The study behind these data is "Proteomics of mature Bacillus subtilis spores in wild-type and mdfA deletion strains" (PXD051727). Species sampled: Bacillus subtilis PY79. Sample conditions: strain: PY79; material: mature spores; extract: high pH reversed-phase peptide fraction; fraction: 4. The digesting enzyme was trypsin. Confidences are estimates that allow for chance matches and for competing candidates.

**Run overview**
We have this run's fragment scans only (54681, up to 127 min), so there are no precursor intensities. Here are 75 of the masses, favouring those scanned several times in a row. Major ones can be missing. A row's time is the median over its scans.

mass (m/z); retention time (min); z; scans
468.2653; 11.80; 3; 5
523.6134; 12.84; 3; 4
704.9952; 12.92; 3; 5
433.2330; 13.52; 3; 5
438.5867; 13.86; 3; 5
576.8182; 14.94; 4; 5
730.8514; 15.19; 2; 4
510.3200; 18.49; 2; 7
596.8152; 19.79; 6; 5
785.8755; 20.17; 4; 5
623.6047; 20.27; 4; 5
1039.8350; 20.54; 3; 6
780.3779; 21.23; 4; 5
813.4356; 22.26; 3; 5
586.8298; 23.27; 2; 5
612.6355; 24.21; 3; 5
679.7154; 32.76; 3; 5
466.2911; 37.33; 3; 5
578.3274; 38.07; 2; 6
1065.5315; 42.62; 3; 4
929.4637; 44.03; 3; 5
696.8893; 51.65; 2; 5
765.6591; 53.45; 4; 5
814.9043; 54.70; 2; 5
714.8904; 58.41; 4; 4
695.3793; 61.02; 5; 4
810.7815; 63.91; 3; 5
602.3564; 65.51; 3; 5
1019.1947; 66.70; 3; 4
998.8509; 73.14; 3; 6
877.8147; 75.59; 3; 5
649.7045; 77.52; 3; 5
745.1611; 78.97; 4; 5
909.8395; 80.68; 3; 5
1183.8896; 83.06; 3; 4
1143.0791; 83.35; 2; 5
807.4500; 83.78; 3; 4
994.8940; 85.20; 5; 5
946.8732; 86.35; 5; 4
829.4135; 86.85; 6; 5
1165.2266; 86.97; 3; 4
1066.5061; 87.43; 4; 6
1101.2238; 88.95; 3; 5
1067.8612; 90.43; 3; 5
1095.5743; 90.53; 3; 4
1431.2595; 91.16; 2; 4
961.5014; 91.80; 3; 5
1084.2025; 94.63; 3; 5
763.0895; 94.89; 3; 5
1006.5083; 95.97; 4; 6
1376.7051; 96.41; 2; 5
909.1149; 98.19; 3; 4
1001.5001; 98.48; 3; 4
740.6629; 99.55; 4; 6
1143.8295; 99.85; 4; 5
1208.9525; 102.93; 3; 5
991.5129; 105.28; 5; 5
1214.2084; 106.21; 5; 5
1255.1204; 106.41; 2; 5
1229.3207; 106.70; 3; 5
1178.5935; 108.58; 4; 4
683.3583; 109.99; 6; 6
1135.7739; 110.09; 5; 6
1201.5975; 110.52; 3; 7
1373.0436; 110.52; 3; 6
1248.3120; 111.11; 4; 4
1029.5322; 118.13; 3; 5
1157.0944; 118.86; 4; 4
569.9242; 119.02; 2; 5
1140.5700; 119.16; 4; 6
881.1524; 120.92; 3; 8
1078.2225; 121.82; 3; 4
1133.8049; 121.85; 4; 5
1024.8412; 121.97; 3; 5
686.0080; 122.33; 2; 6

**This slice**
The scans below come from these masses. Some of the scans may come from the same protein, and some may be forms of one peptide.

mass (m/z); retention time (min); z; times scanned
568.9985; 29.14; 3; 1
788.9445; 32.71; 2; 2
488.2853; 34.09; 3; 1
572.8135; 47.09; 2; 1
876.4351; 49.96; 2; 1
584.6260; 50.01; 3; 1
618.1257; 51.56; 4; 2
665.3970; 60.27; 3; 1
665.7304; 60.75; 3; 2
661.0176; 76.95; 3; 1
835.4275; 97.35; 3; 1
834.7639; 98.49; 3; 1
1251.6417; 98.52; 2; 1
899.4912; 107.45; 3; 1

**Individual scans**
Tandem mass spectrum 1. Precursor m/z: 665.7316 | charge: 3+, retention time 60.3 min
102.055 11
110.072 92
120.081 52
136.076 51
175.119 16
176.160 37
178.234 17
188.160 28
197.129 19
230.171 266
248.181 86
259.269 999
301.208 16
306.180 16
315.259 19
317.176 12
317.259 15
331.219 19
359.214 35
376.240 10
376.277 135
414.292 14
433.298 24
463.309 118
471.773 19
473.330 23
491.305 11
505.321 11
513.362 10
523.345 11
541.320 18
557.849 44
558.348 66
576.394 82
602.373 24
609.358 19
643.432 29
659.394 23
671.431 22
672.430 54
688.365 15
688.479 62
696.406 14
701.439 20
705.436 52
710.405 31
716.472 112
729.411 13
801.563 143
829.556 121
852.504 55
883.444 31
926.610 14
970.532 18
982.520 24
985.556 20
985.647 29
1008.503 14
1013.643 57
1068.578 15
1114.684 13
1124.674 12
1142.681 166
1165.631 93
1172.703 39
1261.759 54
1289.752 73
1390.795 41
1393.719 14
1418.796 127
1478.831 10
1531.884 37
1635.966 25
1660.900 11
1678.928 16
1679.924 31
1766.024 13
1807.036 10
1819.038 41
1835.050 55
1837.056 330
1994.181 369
Labelled peaks: 376.277 [y1 +K[+229.1629]], 463.309 [y2 +S], 576.394 [y3 +L], 705.436 [y4 +E], 852.504 [y5 +F], 1068.578 [y7 +SE], 1165.631 [y8 +P], 1635.966 [y10 +K[+229.1629]L], 359.214 [b1 +[+229.1629]-E], 716.472 [b2 +K[+229.1629]], 829.556 [b3 +L], 926.610 [b4 +P], 1013.643 [b5 +S], 1142.681 [b6 +E], 1289.752 [b7 +F], 1418.796 [b8 +E], 1531.884 [b9 +L], 1124.674 [b6-H2O], 331.219 [a1], 688.479 [a2], 801.563 [a3], 985.647 [a5], 1114.684 [a6], 1261.759 [a7], 1390.795 [a8], 659.394 [p-H2O 3+], 1994.181 [p], 102.055 [immonium E], 120.081 [immonium F], 230.171 [cleaved tag]
Best match: [+229.1629]-EK[+229.1629]LPSEFELSK[+229.1629] isolated at M+1 (0.99)
Source protein: Uncharacterized HTH-type transcriptional regulator YmfC (ymfC, O31761)

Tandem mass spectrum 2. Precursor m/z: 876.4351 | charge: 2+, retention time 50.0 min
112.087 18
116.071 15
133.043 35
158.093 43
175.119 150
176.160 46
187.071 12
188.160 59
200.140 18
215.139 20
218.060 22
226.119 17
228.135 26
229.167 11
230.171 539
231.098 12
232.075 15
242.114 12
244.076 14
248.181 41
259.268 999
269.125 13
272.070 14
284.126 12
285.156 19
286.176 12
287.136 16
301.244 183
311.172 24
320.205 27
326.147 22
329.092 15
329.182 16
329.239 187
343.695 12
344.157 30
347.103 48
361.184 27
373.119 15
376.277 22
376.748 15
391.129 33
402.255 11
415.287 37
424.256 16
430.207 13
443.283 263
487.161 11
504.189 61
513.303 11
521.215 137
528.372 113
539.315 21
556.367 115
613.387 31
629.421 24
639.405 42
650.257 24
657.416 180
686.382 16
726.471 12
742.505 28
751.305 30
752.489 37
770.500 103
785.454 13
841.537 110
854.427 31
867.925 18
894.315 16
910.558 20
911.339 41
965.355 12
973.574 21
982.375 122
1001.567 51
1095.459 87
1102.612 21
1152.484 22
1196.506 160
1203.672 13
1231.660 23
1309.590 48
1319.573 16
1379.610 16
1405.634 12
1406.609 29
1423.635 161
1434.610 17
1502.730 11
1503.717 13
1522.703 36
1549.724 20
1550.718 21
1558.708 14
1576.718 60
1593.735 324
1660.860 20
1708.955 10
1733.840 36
Labelled peaks: 175.119 [y1 +R], 361.184 [y3 +GE], 521.215 [y4 +C[+57.0215]], 650.257 [y5 +E], 751.305 [y6 +T], 911.339 [y7 +C[+57.0215]], 982.375 [y8 +A], 1095.459 [y9 +L], 1196.506 [y10 +T], 1309.590 [y11 +I], 1423.635 [y12 +N], 329.239 [b1 +[+229.1629]-V], 443.283 [b2 +N], 556.367 [b3 +I], 657.416 [b4 +T], 770.500 [b5 +L], 841.537 [b6 +A], 1001.567 [b7 +C[+57.0215]], 1102.612 [b8 +T], 1231.660 [b9 +E], 158.093 [y1-NH3], 287.136 [y2-NH3], 344.157 [y3-NH3], 504.189 [y4-NH3], 894.315 [y7-NH3], 965.355 [y8-NH3], 1405.634 [y12-H2O], 1406.609 [y12-NH3], 639.405 [b4-H2O], 752.489 [b5-H2O], 301.244 [a1], 415.287 [a2], 528.372 [a3], 629.421 [a4], 742.505 [a5], 973.574 [a7], 867.925 [p-NH3 2+], 187.071 [int GE], 200.140 [int NI-CO], 215.139 [int IT], 218.060 [int C[+57.0215]G], 228.135 [int NI], 231.098 [int TE], 232.075 [int AC[+57.0215]], 286.176 [int TLA], 311.172 [int NIT-H2O], 329.092 [int EC[+57.0215]G-H2O], 329.182 [int NIT], 347.103 [int EC[+57.0215]G], 373.119 [int C[+57.0215]TE-H2O], 391.129 [int C[+57.0215]TE], 112.087 [immonium R-NH3], 133.043 [immonium C(cam)], 230.171 [cleaved tag]
Best match: [+229.1629]-VNITLAC[+57.0215]TEC[+57.0215]GER (0.99)
Source protein: Large ribosomal subunit protein bL33A (rpmGA, P56849)

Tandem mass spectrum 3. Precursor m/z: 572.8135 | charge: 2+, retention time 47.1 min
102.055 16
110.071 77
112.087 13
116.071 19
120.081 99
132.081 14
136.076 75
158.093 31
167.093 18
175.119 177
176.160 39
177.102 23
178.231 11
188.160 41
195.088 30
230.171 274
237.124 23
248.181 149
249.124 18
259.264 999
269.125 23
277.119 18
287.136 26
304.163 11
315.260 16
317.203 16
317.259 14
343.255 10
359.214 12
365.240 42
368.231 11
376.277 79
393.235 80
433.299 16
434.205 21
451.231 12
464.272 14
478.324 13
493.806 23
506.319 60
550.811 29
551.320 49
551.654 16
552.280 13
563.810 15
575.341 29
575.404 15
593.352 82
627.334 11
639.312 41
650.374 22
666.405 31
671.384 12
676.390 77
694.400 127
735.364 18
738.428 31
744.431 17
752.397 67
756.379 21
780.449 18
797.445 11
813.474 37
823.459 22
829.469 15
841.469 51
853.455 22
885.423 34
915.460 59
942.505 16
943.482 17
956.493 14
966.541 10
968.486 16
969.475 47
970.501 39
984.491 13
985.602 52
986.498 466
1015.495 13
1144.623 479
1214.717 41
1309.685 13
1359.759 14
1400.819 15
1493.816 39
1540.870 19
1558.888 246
Labelled peaks: 175.119 [y1 +R], 304.163 [y2 +E], 451.231 [y3 +F], 552.280 [y4 +T], 639.312 [y5 +S], 752.397 [y6 +L], 393.235 [b1 +[+229.1629]-Y], 506.319 [b2 +L], 593.352 [b3 +S], 694.400 [b4 +T], 841.469 [b5 +F], 158.093 [y1-NH3], 287.136 [y2-NH3], 434.205 [y3-NH3], 735.364 [y6-NH3], 575.341 [b3-H2O], 676.390 [b4-H2O], 823.459 [b5-H2O], 365.240 [a1], 478.324 [a2], 666.405 [a4], 813.474 [a5], 563.810 [p-H2O 2+], 1144.623 [p], 102.055 [immonium E], 112.087 [immonium R-NH3], 120.081 [immonium F], 136.076 [immonium Y], 230.171 [cleaved tag]
Best match: [+229.1629]-YLSTFER (0.99)
Source protein: Uncharacterized protein YgxB (ygxB, P37874)
Probably mixed in: [+229.1629]-SFYEEVK[+229.1629]K[+229.1629] (3+, m/z 573.01): 376.277 [y1], 464.272 [b2], 627.334 [b3], 756.379 [b4], 885.423 [b5], 984.491 [b6], 1400.819 [y7]

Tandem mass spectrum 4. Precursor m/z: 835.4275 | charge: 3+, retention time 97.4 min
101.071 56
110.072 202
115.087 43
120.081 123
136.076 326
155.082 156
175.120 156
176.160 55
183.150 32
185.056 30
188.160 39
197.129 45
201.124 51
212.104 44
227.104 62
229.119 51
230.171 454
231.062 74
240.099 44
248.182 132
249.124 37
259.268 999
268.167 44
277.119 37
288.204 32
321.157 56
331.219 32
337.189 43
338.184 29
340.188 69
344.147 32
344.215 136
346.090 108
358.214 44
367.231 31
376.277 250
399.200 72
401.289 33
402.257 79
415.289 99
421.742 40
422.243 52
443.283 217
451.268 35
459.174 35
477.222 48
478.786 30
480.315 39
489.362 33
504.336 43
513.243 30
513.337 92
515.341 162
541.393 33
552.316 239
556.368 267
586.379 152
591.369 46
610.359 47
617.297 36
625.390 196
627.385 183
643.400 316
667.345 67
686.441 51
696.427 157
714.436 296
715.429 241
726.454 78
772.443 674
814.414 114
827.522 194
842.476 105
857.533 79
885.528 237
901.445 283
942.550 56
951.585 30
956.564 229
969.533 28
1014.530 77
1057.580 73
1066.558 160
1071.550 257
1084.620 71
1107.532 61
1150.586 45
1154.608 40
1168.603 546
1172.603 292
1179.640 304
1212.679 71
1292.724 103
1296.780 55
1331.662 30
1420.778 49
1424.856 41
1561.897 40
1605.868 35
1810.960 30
Labelled peaks: 175.120 [y1 +R], 338.184 [y2 +Y], 451.268 [y3 +I], 552.316 [y4 +T], 667.345 [y5 +D], 814.414 [y6 +F], 901.445 [y7 +S], 1014.530 [y8 +L], 1071.550 [y9 +G], 1168.603 [y10 +P], 1331.662 [y11 +Y], 344.215 [b1 +[+229.1629]-N], 443.283 [b2 +V], 556.368 [b3 +L], 643.400 [b4 +S], 714.436 [b5 +A], 827.522 [b6 +L], 942.550 [b7 +N[+0.9840]], 1057.580 [b8 +D], 1172.603 [b9 +D], 321.157 [y2-NH3], 399.200 [y6-NH3 2+], 1150.586 [y10-H2O], 625.390 [b4-H2O], 696.427 [b5-H2O], 415.289 [a2], 686.441 [a5], 268.167 [int PGL], 344.147 [int LN[+0.9840]D], 346.090 [int N[+0.9840]DD], 459.174 [int LN[+0.9840]DD], 617.297 [int PGLSFD], 120.081 [immonium F], 136.076 [immonium Y], 230.171 [cleaved tag]
Best match: [+229.1629]-NVLSALN[+0.9840]DDYPGLSFDTIYR isolated at M+1 (0.90)
Source protein: Zinc-specific metallo-regulatory protein (zur, P54479)

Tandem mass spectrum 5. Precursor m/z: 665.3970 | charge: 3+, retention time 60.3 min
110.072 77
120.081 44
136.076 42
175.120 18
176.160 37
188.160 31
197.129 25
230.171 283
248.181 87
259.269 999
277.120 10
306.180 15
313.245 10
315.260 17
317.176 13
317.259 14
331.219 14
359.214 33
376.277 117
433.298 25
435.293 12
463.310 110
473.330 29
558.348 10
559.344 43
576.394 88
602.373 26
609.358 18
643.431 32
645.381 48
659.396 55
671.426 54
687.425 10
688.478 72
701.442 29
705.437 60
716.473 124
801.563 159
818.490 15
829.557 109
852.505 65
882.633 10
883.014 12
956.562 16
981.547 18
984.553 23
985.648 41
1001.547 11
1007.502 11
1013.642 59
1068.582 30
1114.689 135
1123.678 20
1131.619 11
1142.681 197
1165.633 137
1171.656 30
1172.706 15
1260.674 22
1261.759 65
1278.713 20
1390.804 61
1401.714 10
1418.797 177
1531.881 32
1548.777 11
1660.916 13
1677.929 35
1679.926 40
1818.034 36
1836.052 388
Labelled peaks: 376.277 [y1 +K[+229.1629]], 463.310 [y2 +S], 576.394 [y3 +L], 705.437 [y4 +E], 852.505 [y5 +F], 981.547 [y6 +E], 1068.582 [y7 +S], 1165.633 [y8 +P], 1278.713 [y9 +L], 818.490 [y10 2+ +K[+229.1629]], 359.214 [b1 +[+229.1629]-E], 716.473 [b2 +K[+229.1629]], 829.557 [b3 +L], 1013.642 [b5 +PS], 1142.681 [b6 +E], 645.381 [b7 2+ +F], 1418.797 [b8 +E], 1531.881 [b9 +L], 687.425 [y4-H2O], 331.219 [a1], 688.478 [a2], 801.563 [a3], 985.648 [a5], 1114.689 [a6], 1390.804 [a8], 659.396 [p-H2O 3+], 120.081 [immonium F], 230.171 [cleaved tag]
Best match: [+229.1629]-EK[+229.1629]LPSEFELSK[+229.1629] (0.99)
Source protein: Uncharacterized HTH-type transcriptional regulator YmfC (ymfC, O31761)

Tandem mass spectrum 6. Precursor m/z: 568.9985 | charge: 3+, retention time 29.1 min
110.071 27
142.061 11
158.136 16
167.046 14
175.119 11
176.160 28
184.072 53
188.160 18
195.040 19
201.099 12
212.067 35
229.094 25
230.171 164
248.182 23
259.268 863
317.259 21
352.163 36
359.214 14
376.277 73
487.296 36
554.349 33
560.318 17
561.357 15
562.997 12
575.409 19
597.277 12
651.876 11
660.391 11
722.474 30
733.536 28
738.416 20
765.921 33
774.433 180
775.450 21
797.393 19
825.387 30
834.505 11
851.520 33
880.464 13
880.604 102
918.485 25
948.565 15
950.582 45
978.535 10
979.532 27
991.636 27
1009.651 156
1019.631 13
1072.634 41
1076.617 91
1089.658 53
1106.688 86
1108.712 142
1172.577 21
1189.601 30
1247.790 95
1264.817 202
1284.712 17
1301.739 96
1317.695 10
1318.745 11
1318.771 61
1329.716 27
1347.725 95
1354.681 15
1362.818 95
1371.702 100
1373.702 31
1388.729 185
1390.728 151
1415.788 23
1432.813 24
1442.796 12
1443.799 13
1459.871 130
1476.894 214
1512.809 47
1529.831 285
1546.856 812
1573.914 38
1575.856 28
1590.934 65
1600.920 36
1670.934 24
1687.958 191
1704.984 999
Labelled peaks: 376.277 [y1 +K[+229.1629]], 733.536 [y2 +K[+229.1629]], 880.604 [y3 +F], 1009.651 [y4 +E], 1108.712 [y5 +V], 1264.817 [y6 +R], 1476.894 [y8 +PD], 1590.934 [y9 +N], 229.094 [b2 +NN], 597.277 [b5 +PDR], 825.387 [b7 +VE], 1329.716 [b9 +FK[+229.1629]], 991.636 [y4-H2O], 1247.790 [y6-NH3], 1362.818 [y7-NH3], 1459.871 [y8-NH3], 1573.914 [y9-NH3], 212.067 [b2-NH3], 201.099 [a2], 797.393 [a7], 562.997 [p-H2O 3+], 1704.984 [p], 230.171 [cleaved tag]
Best match: NNPDRVEFK[+229.1629]K[+229.1629] (0.99)
Source protein: Large ribosomal subunit protein bL33A (rpmGA, P56849)

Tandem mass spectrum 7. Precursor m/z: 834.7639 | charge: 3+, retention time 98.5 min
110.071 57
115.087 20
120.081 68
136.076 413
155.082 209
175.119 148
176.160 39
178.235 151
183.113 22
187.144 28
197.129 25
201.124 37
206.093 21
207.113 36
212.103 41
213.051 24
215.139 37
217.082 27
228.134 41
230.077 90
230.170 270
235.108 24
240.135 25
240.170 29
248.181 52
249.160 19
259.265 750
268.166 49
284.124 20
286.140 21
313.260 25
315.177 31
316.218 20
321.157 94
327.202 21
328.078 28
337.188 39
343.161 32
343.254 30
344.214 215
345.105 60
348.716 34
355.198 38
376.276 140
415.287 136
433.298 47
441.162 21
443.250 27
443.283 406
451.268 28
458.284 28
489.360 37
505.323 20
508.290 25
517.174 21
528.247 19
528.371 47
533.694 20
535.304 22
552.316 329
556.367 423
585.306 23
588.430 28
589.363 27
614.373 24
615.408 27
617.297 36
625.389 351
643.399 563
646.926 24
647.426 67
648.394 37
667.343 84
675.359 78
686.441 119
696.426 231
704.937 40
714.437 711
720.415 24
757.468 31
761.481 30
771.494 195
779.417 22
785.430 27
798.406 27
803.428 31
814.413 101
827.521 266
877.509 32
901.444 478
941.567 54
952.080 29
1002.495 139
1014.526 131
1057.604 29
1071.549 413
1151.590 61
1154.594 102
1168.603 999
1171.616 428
Labelled peaks: 175.119 [y1 +R], 451.268 [y3 +IY], 552.316 [y4 +T], 667.343 [y5 +D], 814.413 [y6 +F], 901.444 [y7 +S], 1014.526 [y8 +L], 1071.549 [y9 +G], 1168.603 [y10 +P], 344.214 [b1 +[+229.1629]-N], 443.283 [b2 +V], 556.367 [b3 +L], 643.399 [b4 +S], 714.437 [b5 +A], 827.521 [b6 +L], 941.567 [b7 +N], 1171.616 [b9 +DD], 321.157 [y2-NH3], 625.389 [b4-H2O], 696.426 [b5-H2O], 1154.594 [b9-NH3], 316.218 [a1], 415.287 [a2], 528.371 [a3], 615.408 [a4], 686.441 [a5], 155.082 [int PG], 183.113 [int LS-H2O], 187.144 [int TI-CO], 197.129 [int TI-H2O], 201.124 [int LS], 207.113 [int SF-CO], 215.139 [int TI], 217.082 [int DT], 228.134 [int LN], 230.077 [int ND], 235.108 [int SF], 268.166 [int PGL], 343.161 [int LND], 345.105 [int NDD], 355.198 [int PGLS], 617.297 [int PGLSFD], 120.081 [immonium F], 136.076 [immonium Y], 230.170 [cleaved tag]
Best match: [+229.1629]-NVLSALNDDYPGLSFDTIYR (0.99)
Source protein: Zinc-specific metallo-regulatory protein (zur, P54479)

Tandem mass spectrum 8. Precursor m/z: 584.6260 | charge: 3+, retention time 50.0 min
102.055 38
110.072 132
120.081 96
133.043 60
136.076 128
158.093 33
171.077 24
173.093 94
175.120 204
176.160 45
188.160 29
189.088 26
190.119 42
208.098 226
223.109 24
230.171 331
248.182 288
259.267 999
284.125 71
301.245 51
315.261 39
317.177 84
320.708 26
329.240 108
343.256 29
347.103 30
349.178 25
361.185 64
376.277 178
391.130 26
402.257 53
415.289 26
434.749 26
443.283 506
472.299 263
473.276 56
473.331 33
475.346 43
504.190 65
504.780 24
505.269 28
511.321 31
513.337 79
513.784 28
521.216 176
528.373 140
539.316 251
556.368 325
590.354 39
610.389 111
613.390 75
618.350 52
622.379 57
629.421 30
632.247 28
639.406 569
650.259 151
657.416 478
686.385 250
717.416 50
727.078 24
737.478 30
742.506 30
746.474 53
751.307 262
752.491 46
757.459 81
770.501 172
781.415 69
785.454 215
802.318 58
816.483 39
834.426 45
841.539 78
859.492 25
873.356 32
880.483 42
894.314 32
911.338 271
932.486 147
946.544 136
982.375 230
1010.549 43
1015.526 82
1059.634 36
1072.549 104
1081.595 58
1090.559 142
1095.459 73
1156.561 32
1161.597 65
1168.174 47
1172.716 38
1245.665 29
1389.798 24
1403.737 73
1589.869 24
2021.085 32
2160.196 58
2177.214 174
The same neutral mass as scan 2, at another charge and at about the same time. Recurring here: scan 2's y1, y3, y4, y5, y6, y7, y8 and y9.
Labelled peaks: 175.120 [y1 +R], 361.185 [y3 +GE], 521.216 [y4 +C[+57.0215]], 650.259 [y5 +E], 751.307 [y6 +T], 911.338 [y7 +C[+57.0215]], 982.375 [y8 +A], 1095.459 [y9 +L], 329.240 [b1 +[+229.1629]-V], 443.283 [b2 +N], 556.368 [b3 +I], 657.416 [b4 +T], 770.501 [b5 +L], 841.539 [b6 +A], 158.093 [y1-NH3], 504.190 [y4-NH3], 632.247 [y5-H2O], 894.314 [y7-NH3], 639.406 [b4-H2O], 752.491 [b5-H2O], 301.245 [a1], 415.289 [a2], 528.373 [a3], 629.421 [a4], 742.506 [a5], 347.103 [int EC[+57.0215]G], 391.130 [int C[+57.0215]TE], 102.055 [immonium E], 133.043 [immonium C(cam)], 230.171 [cleaved tag]
Best match: [+229.1629]-VNITLAC[+57.0215]TEC[+57.0215]GER (0.99)
Source protein: Large ribosomal subunit protein bL33A (rpmGA, P56849)

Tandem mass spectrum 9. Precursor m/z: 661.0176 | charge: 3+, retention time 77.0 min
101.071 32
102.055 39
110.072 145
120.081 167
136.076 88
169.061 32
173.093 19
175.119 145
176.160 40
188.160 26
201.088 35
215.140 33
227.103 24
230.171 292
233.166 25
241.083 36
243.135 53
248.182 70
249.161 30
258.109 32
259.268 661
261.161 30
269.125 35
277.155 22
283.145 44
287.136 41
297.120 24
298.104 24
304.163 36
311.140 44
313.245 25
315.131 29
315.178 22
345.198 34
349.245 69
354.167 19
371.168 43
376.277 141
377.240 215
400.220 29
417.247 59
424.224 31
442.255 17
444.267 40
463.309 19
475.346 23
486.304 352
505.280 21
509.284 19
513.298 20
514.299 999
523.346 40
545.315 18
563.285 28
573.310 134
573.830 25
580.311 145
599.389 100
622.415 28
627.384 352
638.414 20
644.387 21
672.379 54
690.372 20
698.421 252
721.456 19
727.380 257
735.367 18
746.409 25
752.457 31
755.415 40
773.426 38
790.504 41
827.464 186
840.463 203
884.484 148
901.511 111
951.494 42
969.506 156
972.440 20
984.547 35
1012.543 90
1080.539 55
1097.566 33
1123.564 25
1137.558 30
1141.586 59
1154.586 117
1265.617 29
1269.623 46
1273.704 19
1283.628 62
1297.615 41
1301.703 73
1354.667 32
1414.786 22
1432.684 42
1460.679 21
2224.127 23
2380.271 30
Labelled peaks: 175.119 [y1 +R], 304.163 [y2 +E], 417.247 [y3 +L], 580.311 [y4 +Y], 727.380 [y5 +F], 840.463 [y6 +L], 969.506 [y7 +E], 1097.566 [y8 +Q], 1154.586 [y9 +G], 1283.628 [y10 +E], 1354.667 [y11 +A], 377.240 [b1 +[+229.1629]-F], 514.299 [b2 +H], 627.384 [b3 +L], 698.421 [b4 +A], 827.464 [b5 +E], 884.484 [b6 +G], 1012.543 [b7 +Q], 1141.586 [b8 +E], 287.136 [y2-NH3], 400.220 [y3-NH3], 563.285 [y4-NH3], 951.494 [y7-H2O], 1080.539 [y8-NH3], 1137.558 [y9-NH3], 1265.617 [y10-H2O], 349.245 [a1], 486.304 [a2], 599.389 [a3], 984.547 [a7], 173.093 [int AE-CO], 201.088 [int AE], 215.140 [int EL-CO], 233.166 [int LF-CO], 243.135 [int EL], 249.161 [int YL-CO], 258.109 [int QE], 261.161 [int LF], 277.155 [int YL], 283.145 [int FY-CO], 297.120 [int EGQ-H2O], 311.140 [int FY], 315.131 [int EGQ], 424.224 [int LFY], 101.071 [immonium Q], 102.055 [immonium E], 110.072 [immonium H], 120.081 [immonium F], 136.076 [immonium Y], 230.171 [cleaved tag]
Best match: [+229.1629]-FHLAEGQELFYLER (0.99)
Source protein: Uncharacterized HTH-type transcriptional regulator YmfC (ymfC, O31761)

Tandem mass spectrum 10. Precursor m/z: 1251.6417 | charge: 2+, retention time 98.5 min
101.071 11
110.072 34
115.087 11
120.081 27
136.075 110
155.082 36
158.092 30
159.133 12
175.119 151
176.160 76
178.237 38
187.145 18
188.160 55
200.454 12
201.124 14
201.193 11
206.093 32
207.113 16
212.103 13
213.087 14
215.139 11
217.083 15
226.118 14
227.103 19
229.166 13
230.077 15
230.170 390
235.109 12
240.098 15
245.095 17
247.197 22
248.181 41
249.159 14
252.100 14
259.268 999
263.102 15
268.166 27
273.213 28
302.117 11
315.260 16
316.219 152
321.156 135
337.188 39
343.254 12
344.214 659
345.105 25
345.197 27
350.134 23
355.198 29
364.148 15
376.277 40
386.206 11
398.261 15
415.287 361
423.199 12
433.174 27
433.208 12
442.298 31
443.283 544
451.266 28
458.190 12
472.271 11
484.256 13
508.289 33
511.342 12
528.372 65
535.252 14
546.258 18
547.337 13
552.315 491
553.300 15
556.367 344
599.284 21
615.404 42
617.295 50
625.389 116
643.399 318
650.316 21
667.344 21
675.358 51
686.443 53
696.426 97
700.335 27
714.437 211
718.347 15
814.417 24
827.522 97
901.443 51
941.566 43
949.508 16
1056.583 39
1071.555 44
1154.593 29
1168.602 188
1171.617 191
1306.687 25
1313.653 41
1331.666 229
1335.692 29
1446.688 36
The same neutral mass as scan 7, at another charge and at about the same time. Shared peaks include that scan's y1, y3, y4, y5, y6, y7, y9 and y10.
Labelled peaks: 175.119 [y1 +R], 451.266 [y3 +IY], 552.315 [y4 +T], 667.344 [y5 +D], 814.417 [y6 +F], 901.443 [y7 +S], 1071.555 [y9 +GL], 1168.602 [y10 +P], 1331.666 [y11 +Y], 1446.688 [y12 +D], 344.214 [b1 +[+229.1629]-N], 443.283 [b2 +V], 556.367 [b3 +L], 643.399 [b4 +S], 714.437 [b5 +A], 827.522 [b6 +L], 941.566 [b7 +N], 1056.583 [b8 +D], 1171.617 [b9 +D], 158.092 [y1-NH3], 321.156 [y2-NH3], 650.316 [y5-NH3], 1313.653 [y11-H2O], 625.389 [b4-H2O], 696.426 [b5-H2O], 1154.593 [b9-NH3], 316.219 [a1], 415.287 [a2], 528.372 [a3], 615.404 [a4], 686.443 [a5], 155.082 [int PG], 187.145 [int TI-CO], 201.124 [int LS], 207.113 [int SF-CO], 215.139 [int TI], 217.083 [int DT], 230.077 [int ND], 235.109 [int SF], 263.102 [int FD], 268.166 [int PGL], 345.105 [int NDD], 350.134 [int SFD], 355.198 [int PGLS], 364.148 [int FDT], 386.206 [int SALN], 433.174 [int DYPG], 458.190 [int LNDD], 617.295 [int PGLSFD], 120.081 [immonium F], 136.075 [immonium Y], 230.170 [cleaved tag]
Best match: [+229.1629]-NVLSALNDDYPGLSFDTIYR (0.99)
Source protein: Zinc-specific metallo-regulatory protein (zur, P54479)

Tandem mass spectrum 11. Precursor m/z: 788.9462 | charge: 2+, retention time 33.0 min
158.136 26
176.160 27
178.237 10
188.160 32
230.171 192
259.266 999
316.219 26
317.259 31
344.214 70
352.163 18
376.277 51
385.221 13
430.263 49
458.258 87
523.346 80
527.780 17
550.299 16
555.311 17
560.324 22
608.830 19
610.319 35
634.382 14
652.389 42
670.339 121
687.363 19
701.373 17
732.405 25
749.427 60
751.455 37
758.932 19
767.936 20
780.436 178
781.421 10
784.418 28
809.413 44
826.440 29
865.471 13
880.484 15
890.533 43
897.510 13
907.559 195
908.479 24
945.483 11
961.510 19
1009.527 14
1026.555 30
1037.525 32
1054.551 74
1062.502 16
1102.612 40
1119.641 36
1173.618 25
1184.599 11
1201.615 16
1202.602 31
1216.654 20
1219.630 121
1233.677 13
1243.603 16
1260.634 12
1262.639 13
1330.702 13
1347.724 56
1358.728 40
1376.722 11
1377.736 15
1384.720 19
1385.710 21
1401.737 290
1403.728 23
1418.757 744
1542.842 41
Labelled peaks: 376.277 [y1 +K[+229.1629]], 523.346 [y2 +F], 652.389 [y3 +E], 751.455 [y4 +V], 907.559 [y5 +R], 1119.641 [y7 +PD], 560.324 [y7 2+], 1233.677 [y8 +N], 344.214 [b1 +[+229.1629]-N], 458.258 [b2 +N], 555.311 [b3 +P], 670.339 [b4 +D], 826.440 [b5 +R], 1054.551 [b7 +VE], 527.780 [b7 2+], 1201.615 [b8 +F], 634.382 [y3-H2O], 890.533 [y5-NH3], 1102.612 [y7-NH3], 1216.654 [y8-NH3], 608.830 [y8-NH3 2+], 809.413 [b5-NH3], 908.479 [b6-NH3], 1037.525 [b7-NH3], 1184.599 [b8-NH3], 316.219 [a1], 430.263 [a2], 1026.555 [a7], 1173.618 [a8], 780.436 [p-NH3 2+], 385.221 [int RVE], 230.171 [cleaved tag]
Best match: [+229.1629]-NNPDRVEFK[+229.1629] (0.99)
Source protein: Large ribosomal subunit protein bL33A (rpmGA, P56849)

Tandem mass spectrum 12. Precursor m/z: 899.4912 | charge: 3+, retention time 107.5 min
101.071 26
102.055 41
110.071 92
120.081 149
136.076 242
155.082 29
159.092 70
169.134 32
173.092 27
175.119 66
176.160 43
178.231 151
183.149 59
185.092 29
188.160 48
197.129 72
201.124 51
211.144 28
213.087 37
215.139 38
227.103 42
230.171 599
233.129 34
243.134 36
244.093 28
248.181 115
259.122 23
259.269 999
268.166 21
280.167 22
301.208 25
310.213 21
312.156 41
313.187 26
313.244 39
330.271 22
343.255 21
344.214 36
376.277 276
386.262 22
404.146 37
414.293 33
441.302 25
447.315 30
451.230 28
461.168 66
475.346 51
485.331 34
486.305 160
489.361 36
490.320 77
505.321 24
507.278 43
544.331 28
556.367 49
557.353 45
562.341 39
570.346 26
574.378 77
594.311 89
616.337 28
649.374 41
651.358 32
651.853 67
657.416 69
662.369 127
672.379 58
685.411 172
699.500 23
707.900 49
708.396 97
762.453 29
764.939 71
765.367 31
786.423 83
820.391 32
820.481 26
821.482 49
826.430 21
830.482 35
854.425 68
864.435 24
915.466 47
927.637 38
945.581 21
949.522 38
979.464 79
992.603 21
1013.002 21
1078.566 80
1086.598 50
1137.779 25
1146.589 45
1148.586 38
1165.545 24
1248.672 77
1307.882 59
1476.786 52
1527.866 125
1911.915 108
Labelled peaks: 376.277 [y1 +K[+229.1629]], 505.321 [y2 +E], 562.341 [y3 +G], 649.374 [y4 +S], 762.453 [y5 +L], 344.214 [b1 +[+229.1629]-N], 544.331 [b3 +LS], 657.416 [b4 +L], 820.481 [b5 +Y], 949.522 [b6 +E], 1078.566 [b7 +E], 1248.672 [b9 +LG], 102.055 [immonium E], 136.076 [immonium Y], 230.171 [cleaved tag]
Best match: [+229.1629]-NLSLYEELGILETTELSGEK[+229.1629] (0.90)
Source protein: Zinc-specific metallo-regulatory protein (zur, P54479)

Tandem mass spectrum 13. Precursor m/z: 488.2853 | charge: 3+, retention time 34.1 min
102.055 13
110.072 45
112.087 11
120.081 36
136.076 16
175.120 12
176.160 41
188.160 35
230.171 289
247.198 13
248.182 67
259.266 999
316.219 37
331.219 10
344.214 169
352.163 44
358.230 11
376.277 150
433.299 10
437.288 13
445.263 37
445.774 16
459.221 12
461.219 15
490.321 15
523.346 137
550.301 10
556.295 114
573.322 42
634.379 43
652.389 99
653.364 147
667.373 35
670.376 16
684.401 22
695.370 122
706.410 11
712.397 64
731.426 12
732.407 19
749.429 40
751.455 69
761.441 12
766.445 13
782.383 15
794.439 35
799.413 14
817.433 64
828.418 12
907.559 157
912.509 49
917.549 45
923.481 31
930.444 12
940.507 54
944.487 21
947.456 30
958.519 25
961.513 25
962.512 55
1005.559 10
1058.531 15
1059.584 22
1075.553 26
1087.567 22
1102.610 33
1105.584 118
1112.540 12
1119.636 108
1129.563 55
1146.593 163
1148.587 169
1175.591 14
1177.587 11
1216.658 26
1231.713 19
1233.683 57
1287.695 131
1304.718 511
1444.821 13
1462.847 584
Compared with scan 11, the neutral mass is about 114.04 Da lighter. Shared peaks include that scan's b1, y1, y2, y3, y4, y5 and y7. Moved by the same mass: that scan's b4 to 556.295 (b3 here), b5 to 712.397 (b4 here), b7 to 940.507 (b6 here), b8 to 1087.567 (b7 here).
Labelled peaks: 376.277 [y1 +K[+229.1629]], 523.346 [y2 +F], 652.389 [y3 +E], 751.455 [y4 +V], 907.559 [y5 +R], 1119.636 [y7 +PD], 344.214 [b1 +[+229.1629]-N], 556.295 [b3 +PD], 712.397 [b4 +R], 940.507 [b6 +VE], 1087.567 [b7 +F], 634.379 [y3-H2O], 445.774 [y5-NH3 2+], 1005.559 [y6-NH3], 1102.610 [y7-NH3], 695.370 [b4-NH3], 794.439 [b5-NH3], 923.481 [b6-NH3], 316.219 [a1], 684.401 [a4], 912.509 [a6], 1059.584 [a7], 1462.847 [p], 102.055 [immonium E], 112.087 [immonium R-NH3], 120.081 [immonium F], 230.171 [cleaved tag]
Best match: [+229.1629]-NPDRVEFK[+229.1629] (0.99)
Source protein: Large ribosomal subunit protein bL33A (rpmGA, P56849)

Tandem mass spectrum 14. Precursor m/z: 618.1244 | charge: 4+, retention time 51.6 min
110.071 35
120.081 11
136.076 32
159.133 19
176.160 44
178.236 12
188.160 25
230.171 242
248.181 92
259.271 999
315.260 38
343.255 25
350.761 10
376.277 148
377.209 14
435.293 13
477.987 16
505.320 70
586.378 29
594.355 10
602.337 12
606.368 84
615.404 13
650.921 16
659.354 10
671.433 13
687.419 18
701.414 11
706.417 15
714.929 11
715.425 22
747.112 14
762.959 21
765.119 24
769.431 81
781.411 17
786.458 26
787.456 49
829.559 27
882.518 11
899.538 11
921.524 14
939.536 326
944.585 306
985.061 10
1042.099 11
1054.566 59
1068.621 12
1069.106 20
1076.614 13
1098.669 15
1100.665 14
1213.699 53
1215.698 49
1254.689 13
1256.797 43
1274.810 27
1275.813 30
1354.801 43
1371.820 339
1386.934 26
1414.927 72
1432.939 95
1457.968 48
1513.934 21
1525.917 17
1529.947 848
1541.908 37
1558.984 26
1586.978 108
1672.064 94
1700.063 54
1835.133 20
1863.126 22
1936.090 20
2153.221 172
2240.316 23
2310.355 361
Labelled peaks: 376.277 [y1 +K[+229.1629]], 505.320 [y2 +E], 606.368 [y3 +T], 769.431 [y4 +Y], 882.518 [y5 +I], 939.536 [y6 +G], 1054.566 [y7 +N[+0.9840]], 706.417 [y8 2+ +K[+229.1629]], 762.959 [y9 2+ +I], 343.255 [b1 +[+229.1629]-I], 350.761 [b2 2+ +K[+229.1629]], 829.559 [b3 +E], 944.585 [b4 +D], 1414.927 [b6 +IK[+229.1629]], 1529.947 [b7 +N[+0.9840]], 1586.978 [b8 +G], 1700.063 [b9 +I], 1863.126 [b10 +Y], 921.524 [y6-H2O], 315.260 [a1], 1386.934 [a6], 1558.984 [a8], 1672.064 [a9], 1835.133 [a10], 586.378 [int DIK[+229.1629]], 602.337 [int K[+229.1629]ED], 715.425 [int K[+229.1629]EDI], 136.076 [immonium Y], 230.171 [cleaved tag]
Best match: [+229.1629]-IK[+229.1629]EDIK[+229.1629]N[+0.9840]GIYTEK[+229.1629] isolated at M+1 (0.90)
Source protein: Uncharacterized HTH-type transcriptional regulator YmfC (ymfC, O31761)

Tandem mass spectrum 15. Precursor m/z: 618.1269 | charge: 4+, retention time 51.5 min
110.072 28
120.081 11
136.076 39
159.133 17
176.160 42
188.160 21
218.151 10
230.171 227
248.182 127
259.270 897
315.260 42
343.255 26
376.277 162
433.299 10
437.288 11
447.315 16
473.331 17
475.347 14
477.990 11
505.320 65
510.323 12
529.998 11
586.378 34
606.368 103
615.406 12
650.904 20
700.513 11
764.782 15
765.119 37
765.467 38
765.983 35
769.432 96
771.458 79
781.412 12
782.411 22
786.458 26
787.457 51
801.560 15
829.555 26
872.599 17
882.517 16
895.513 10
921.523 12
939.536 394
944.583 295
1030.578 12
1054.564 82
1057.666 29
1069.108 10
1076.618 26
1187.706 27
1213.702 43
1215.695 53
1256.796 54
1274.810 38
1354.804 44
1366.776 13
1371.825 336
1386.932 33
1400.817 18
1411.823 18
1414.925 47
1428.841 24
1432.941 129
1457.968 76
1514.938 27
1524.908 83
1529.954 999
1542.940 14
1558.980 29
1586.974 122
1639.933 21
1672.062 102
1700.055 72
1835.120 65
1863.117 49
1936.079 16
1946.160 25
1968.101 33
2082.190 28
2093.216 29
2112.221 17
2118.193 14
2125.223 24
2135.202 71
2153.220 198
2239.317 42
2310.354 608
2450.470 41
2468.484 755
Labelled peaks: 376.277 [y1 +K[+229.1629]], 505.320 [y2 +E], 606.368 [y3 +T], 769.432 [y4 +Y], 882.517 [y5 +I], 939.536 [y6 +G], 1054.564 [y7 +N[+0.9840]], 1411.823 [y8 +K[+229.1629]], 1524.908 [y9 +I], 1639.933 [y10 +D], 343.255 [b1 +[+229.1629]-I], 700.513 [b2 +K[+229.1629]], 829.555 [b3 +E], 944.583 [b4 +D], 1057.666 [b5 +I], 1414.925 [b6 +K[+229.1629]], 1529.954 [b7 +N[+0.9840]], 1586.974 [b8 +G], 1700.055 [b9 +I], 1863.117 [b10 +Y], 2093.216 [b12 +TE], 921.523 [y6-H2O], 1946.160 [b11-H2O], 315.260 [a1], 801.560 [a3], 1386.932 [a6], 1558.980 [a8], 1672.062 [a9], 1835.120 [a10], 2468.484 [p], 586.378 [int DIK[+229.1629]], 136.076 [immonium Y], 230.171 [cleaved tag]
Best match: [+229.1629]-IK[+229.1629]EDIK[+229.1629]N[+0.9840]GIYTEK[+229.1629] isolated at M+1 (0.90)
Source protein: Uncharacterized HTH-type transcriptional regulator YmfC (ymfC, O31761)

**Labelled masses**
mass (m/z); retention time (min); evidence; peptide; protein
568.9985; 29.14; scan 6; NNPDRVEFK[+229.1629]K[+229.1629]; rpmGA
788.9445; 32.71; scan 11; [+229.1629]-NNPDRVEFK[+229.1629]; rpmGA
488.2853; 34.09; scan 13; [+229.1629]-NPDRVEFK[+229.1629]; rpmGA
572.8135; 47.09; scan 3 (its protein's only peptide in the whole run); [+229.1629]-YLSTFER; ygxB (rests on one peptide)
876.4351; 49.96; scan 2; [+229.1629]-VNITLAC[+57.0215]TEC[+57.0215]GER; rpmGA
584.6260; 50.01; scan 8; [+229.1629]-VNITLAC[+57.0215]TEC[+57.0215]GER; rpmGA
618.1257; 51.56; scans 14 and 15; [+229.1629]-IK[+229.1629]EDIK[+229.1629]N[+0.9840]GIYTEK[+229.1629] isolated at M+1; ymfC
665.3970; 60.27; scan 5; [+229.1629]-EK[+229.1629]LPSEFELSK[+229.1629]; ymfC
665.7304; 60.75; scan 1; [+229.1629]-EK[+229.1629]LPSEFELSK[+229.1629] isolated at M+1; ymfC
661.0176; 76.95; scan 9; [+229.1629]-FHLAEGQELFYLER; ymfC
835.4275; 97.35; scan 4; [+229.1629]-NVLSALN[+0.9840]DDYPGLSFDTIYR isolated at M+1; zur
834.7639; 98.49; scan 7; [+229.1629]-NVLSALNDDYPGLSFDTIYR; zur
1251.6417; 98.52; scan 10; [+229.1629]-NVLSALNDDYPGLSFDTIYR; zur
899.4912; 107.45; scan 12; [+229.1629]-NLSLYEELGILETTELSGEK[+229.1629]; zur

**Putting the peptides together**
- Scans 1, 5, 9, 14 and 15: 3 peptides of Uncharacterized HTH-type transcriptional regulator YmfC (ymfC, O31761). These scans cover residues 18-41 and 120-133 of its 241 residues.
- Scans 2, 6, 8, 11 and 13: 4 peptides of Large ribosomal subunit protein bL33A (rpmGA, P56849). These scans cover residues 3-15 and 25-34 of its 49 residues.
- Scans 4, 7, 10 and 12: 2 peptides of Zinc-specific metallo-regulatory protein (zur, P54479). These scans cover residues 39-78 of its 145 residues.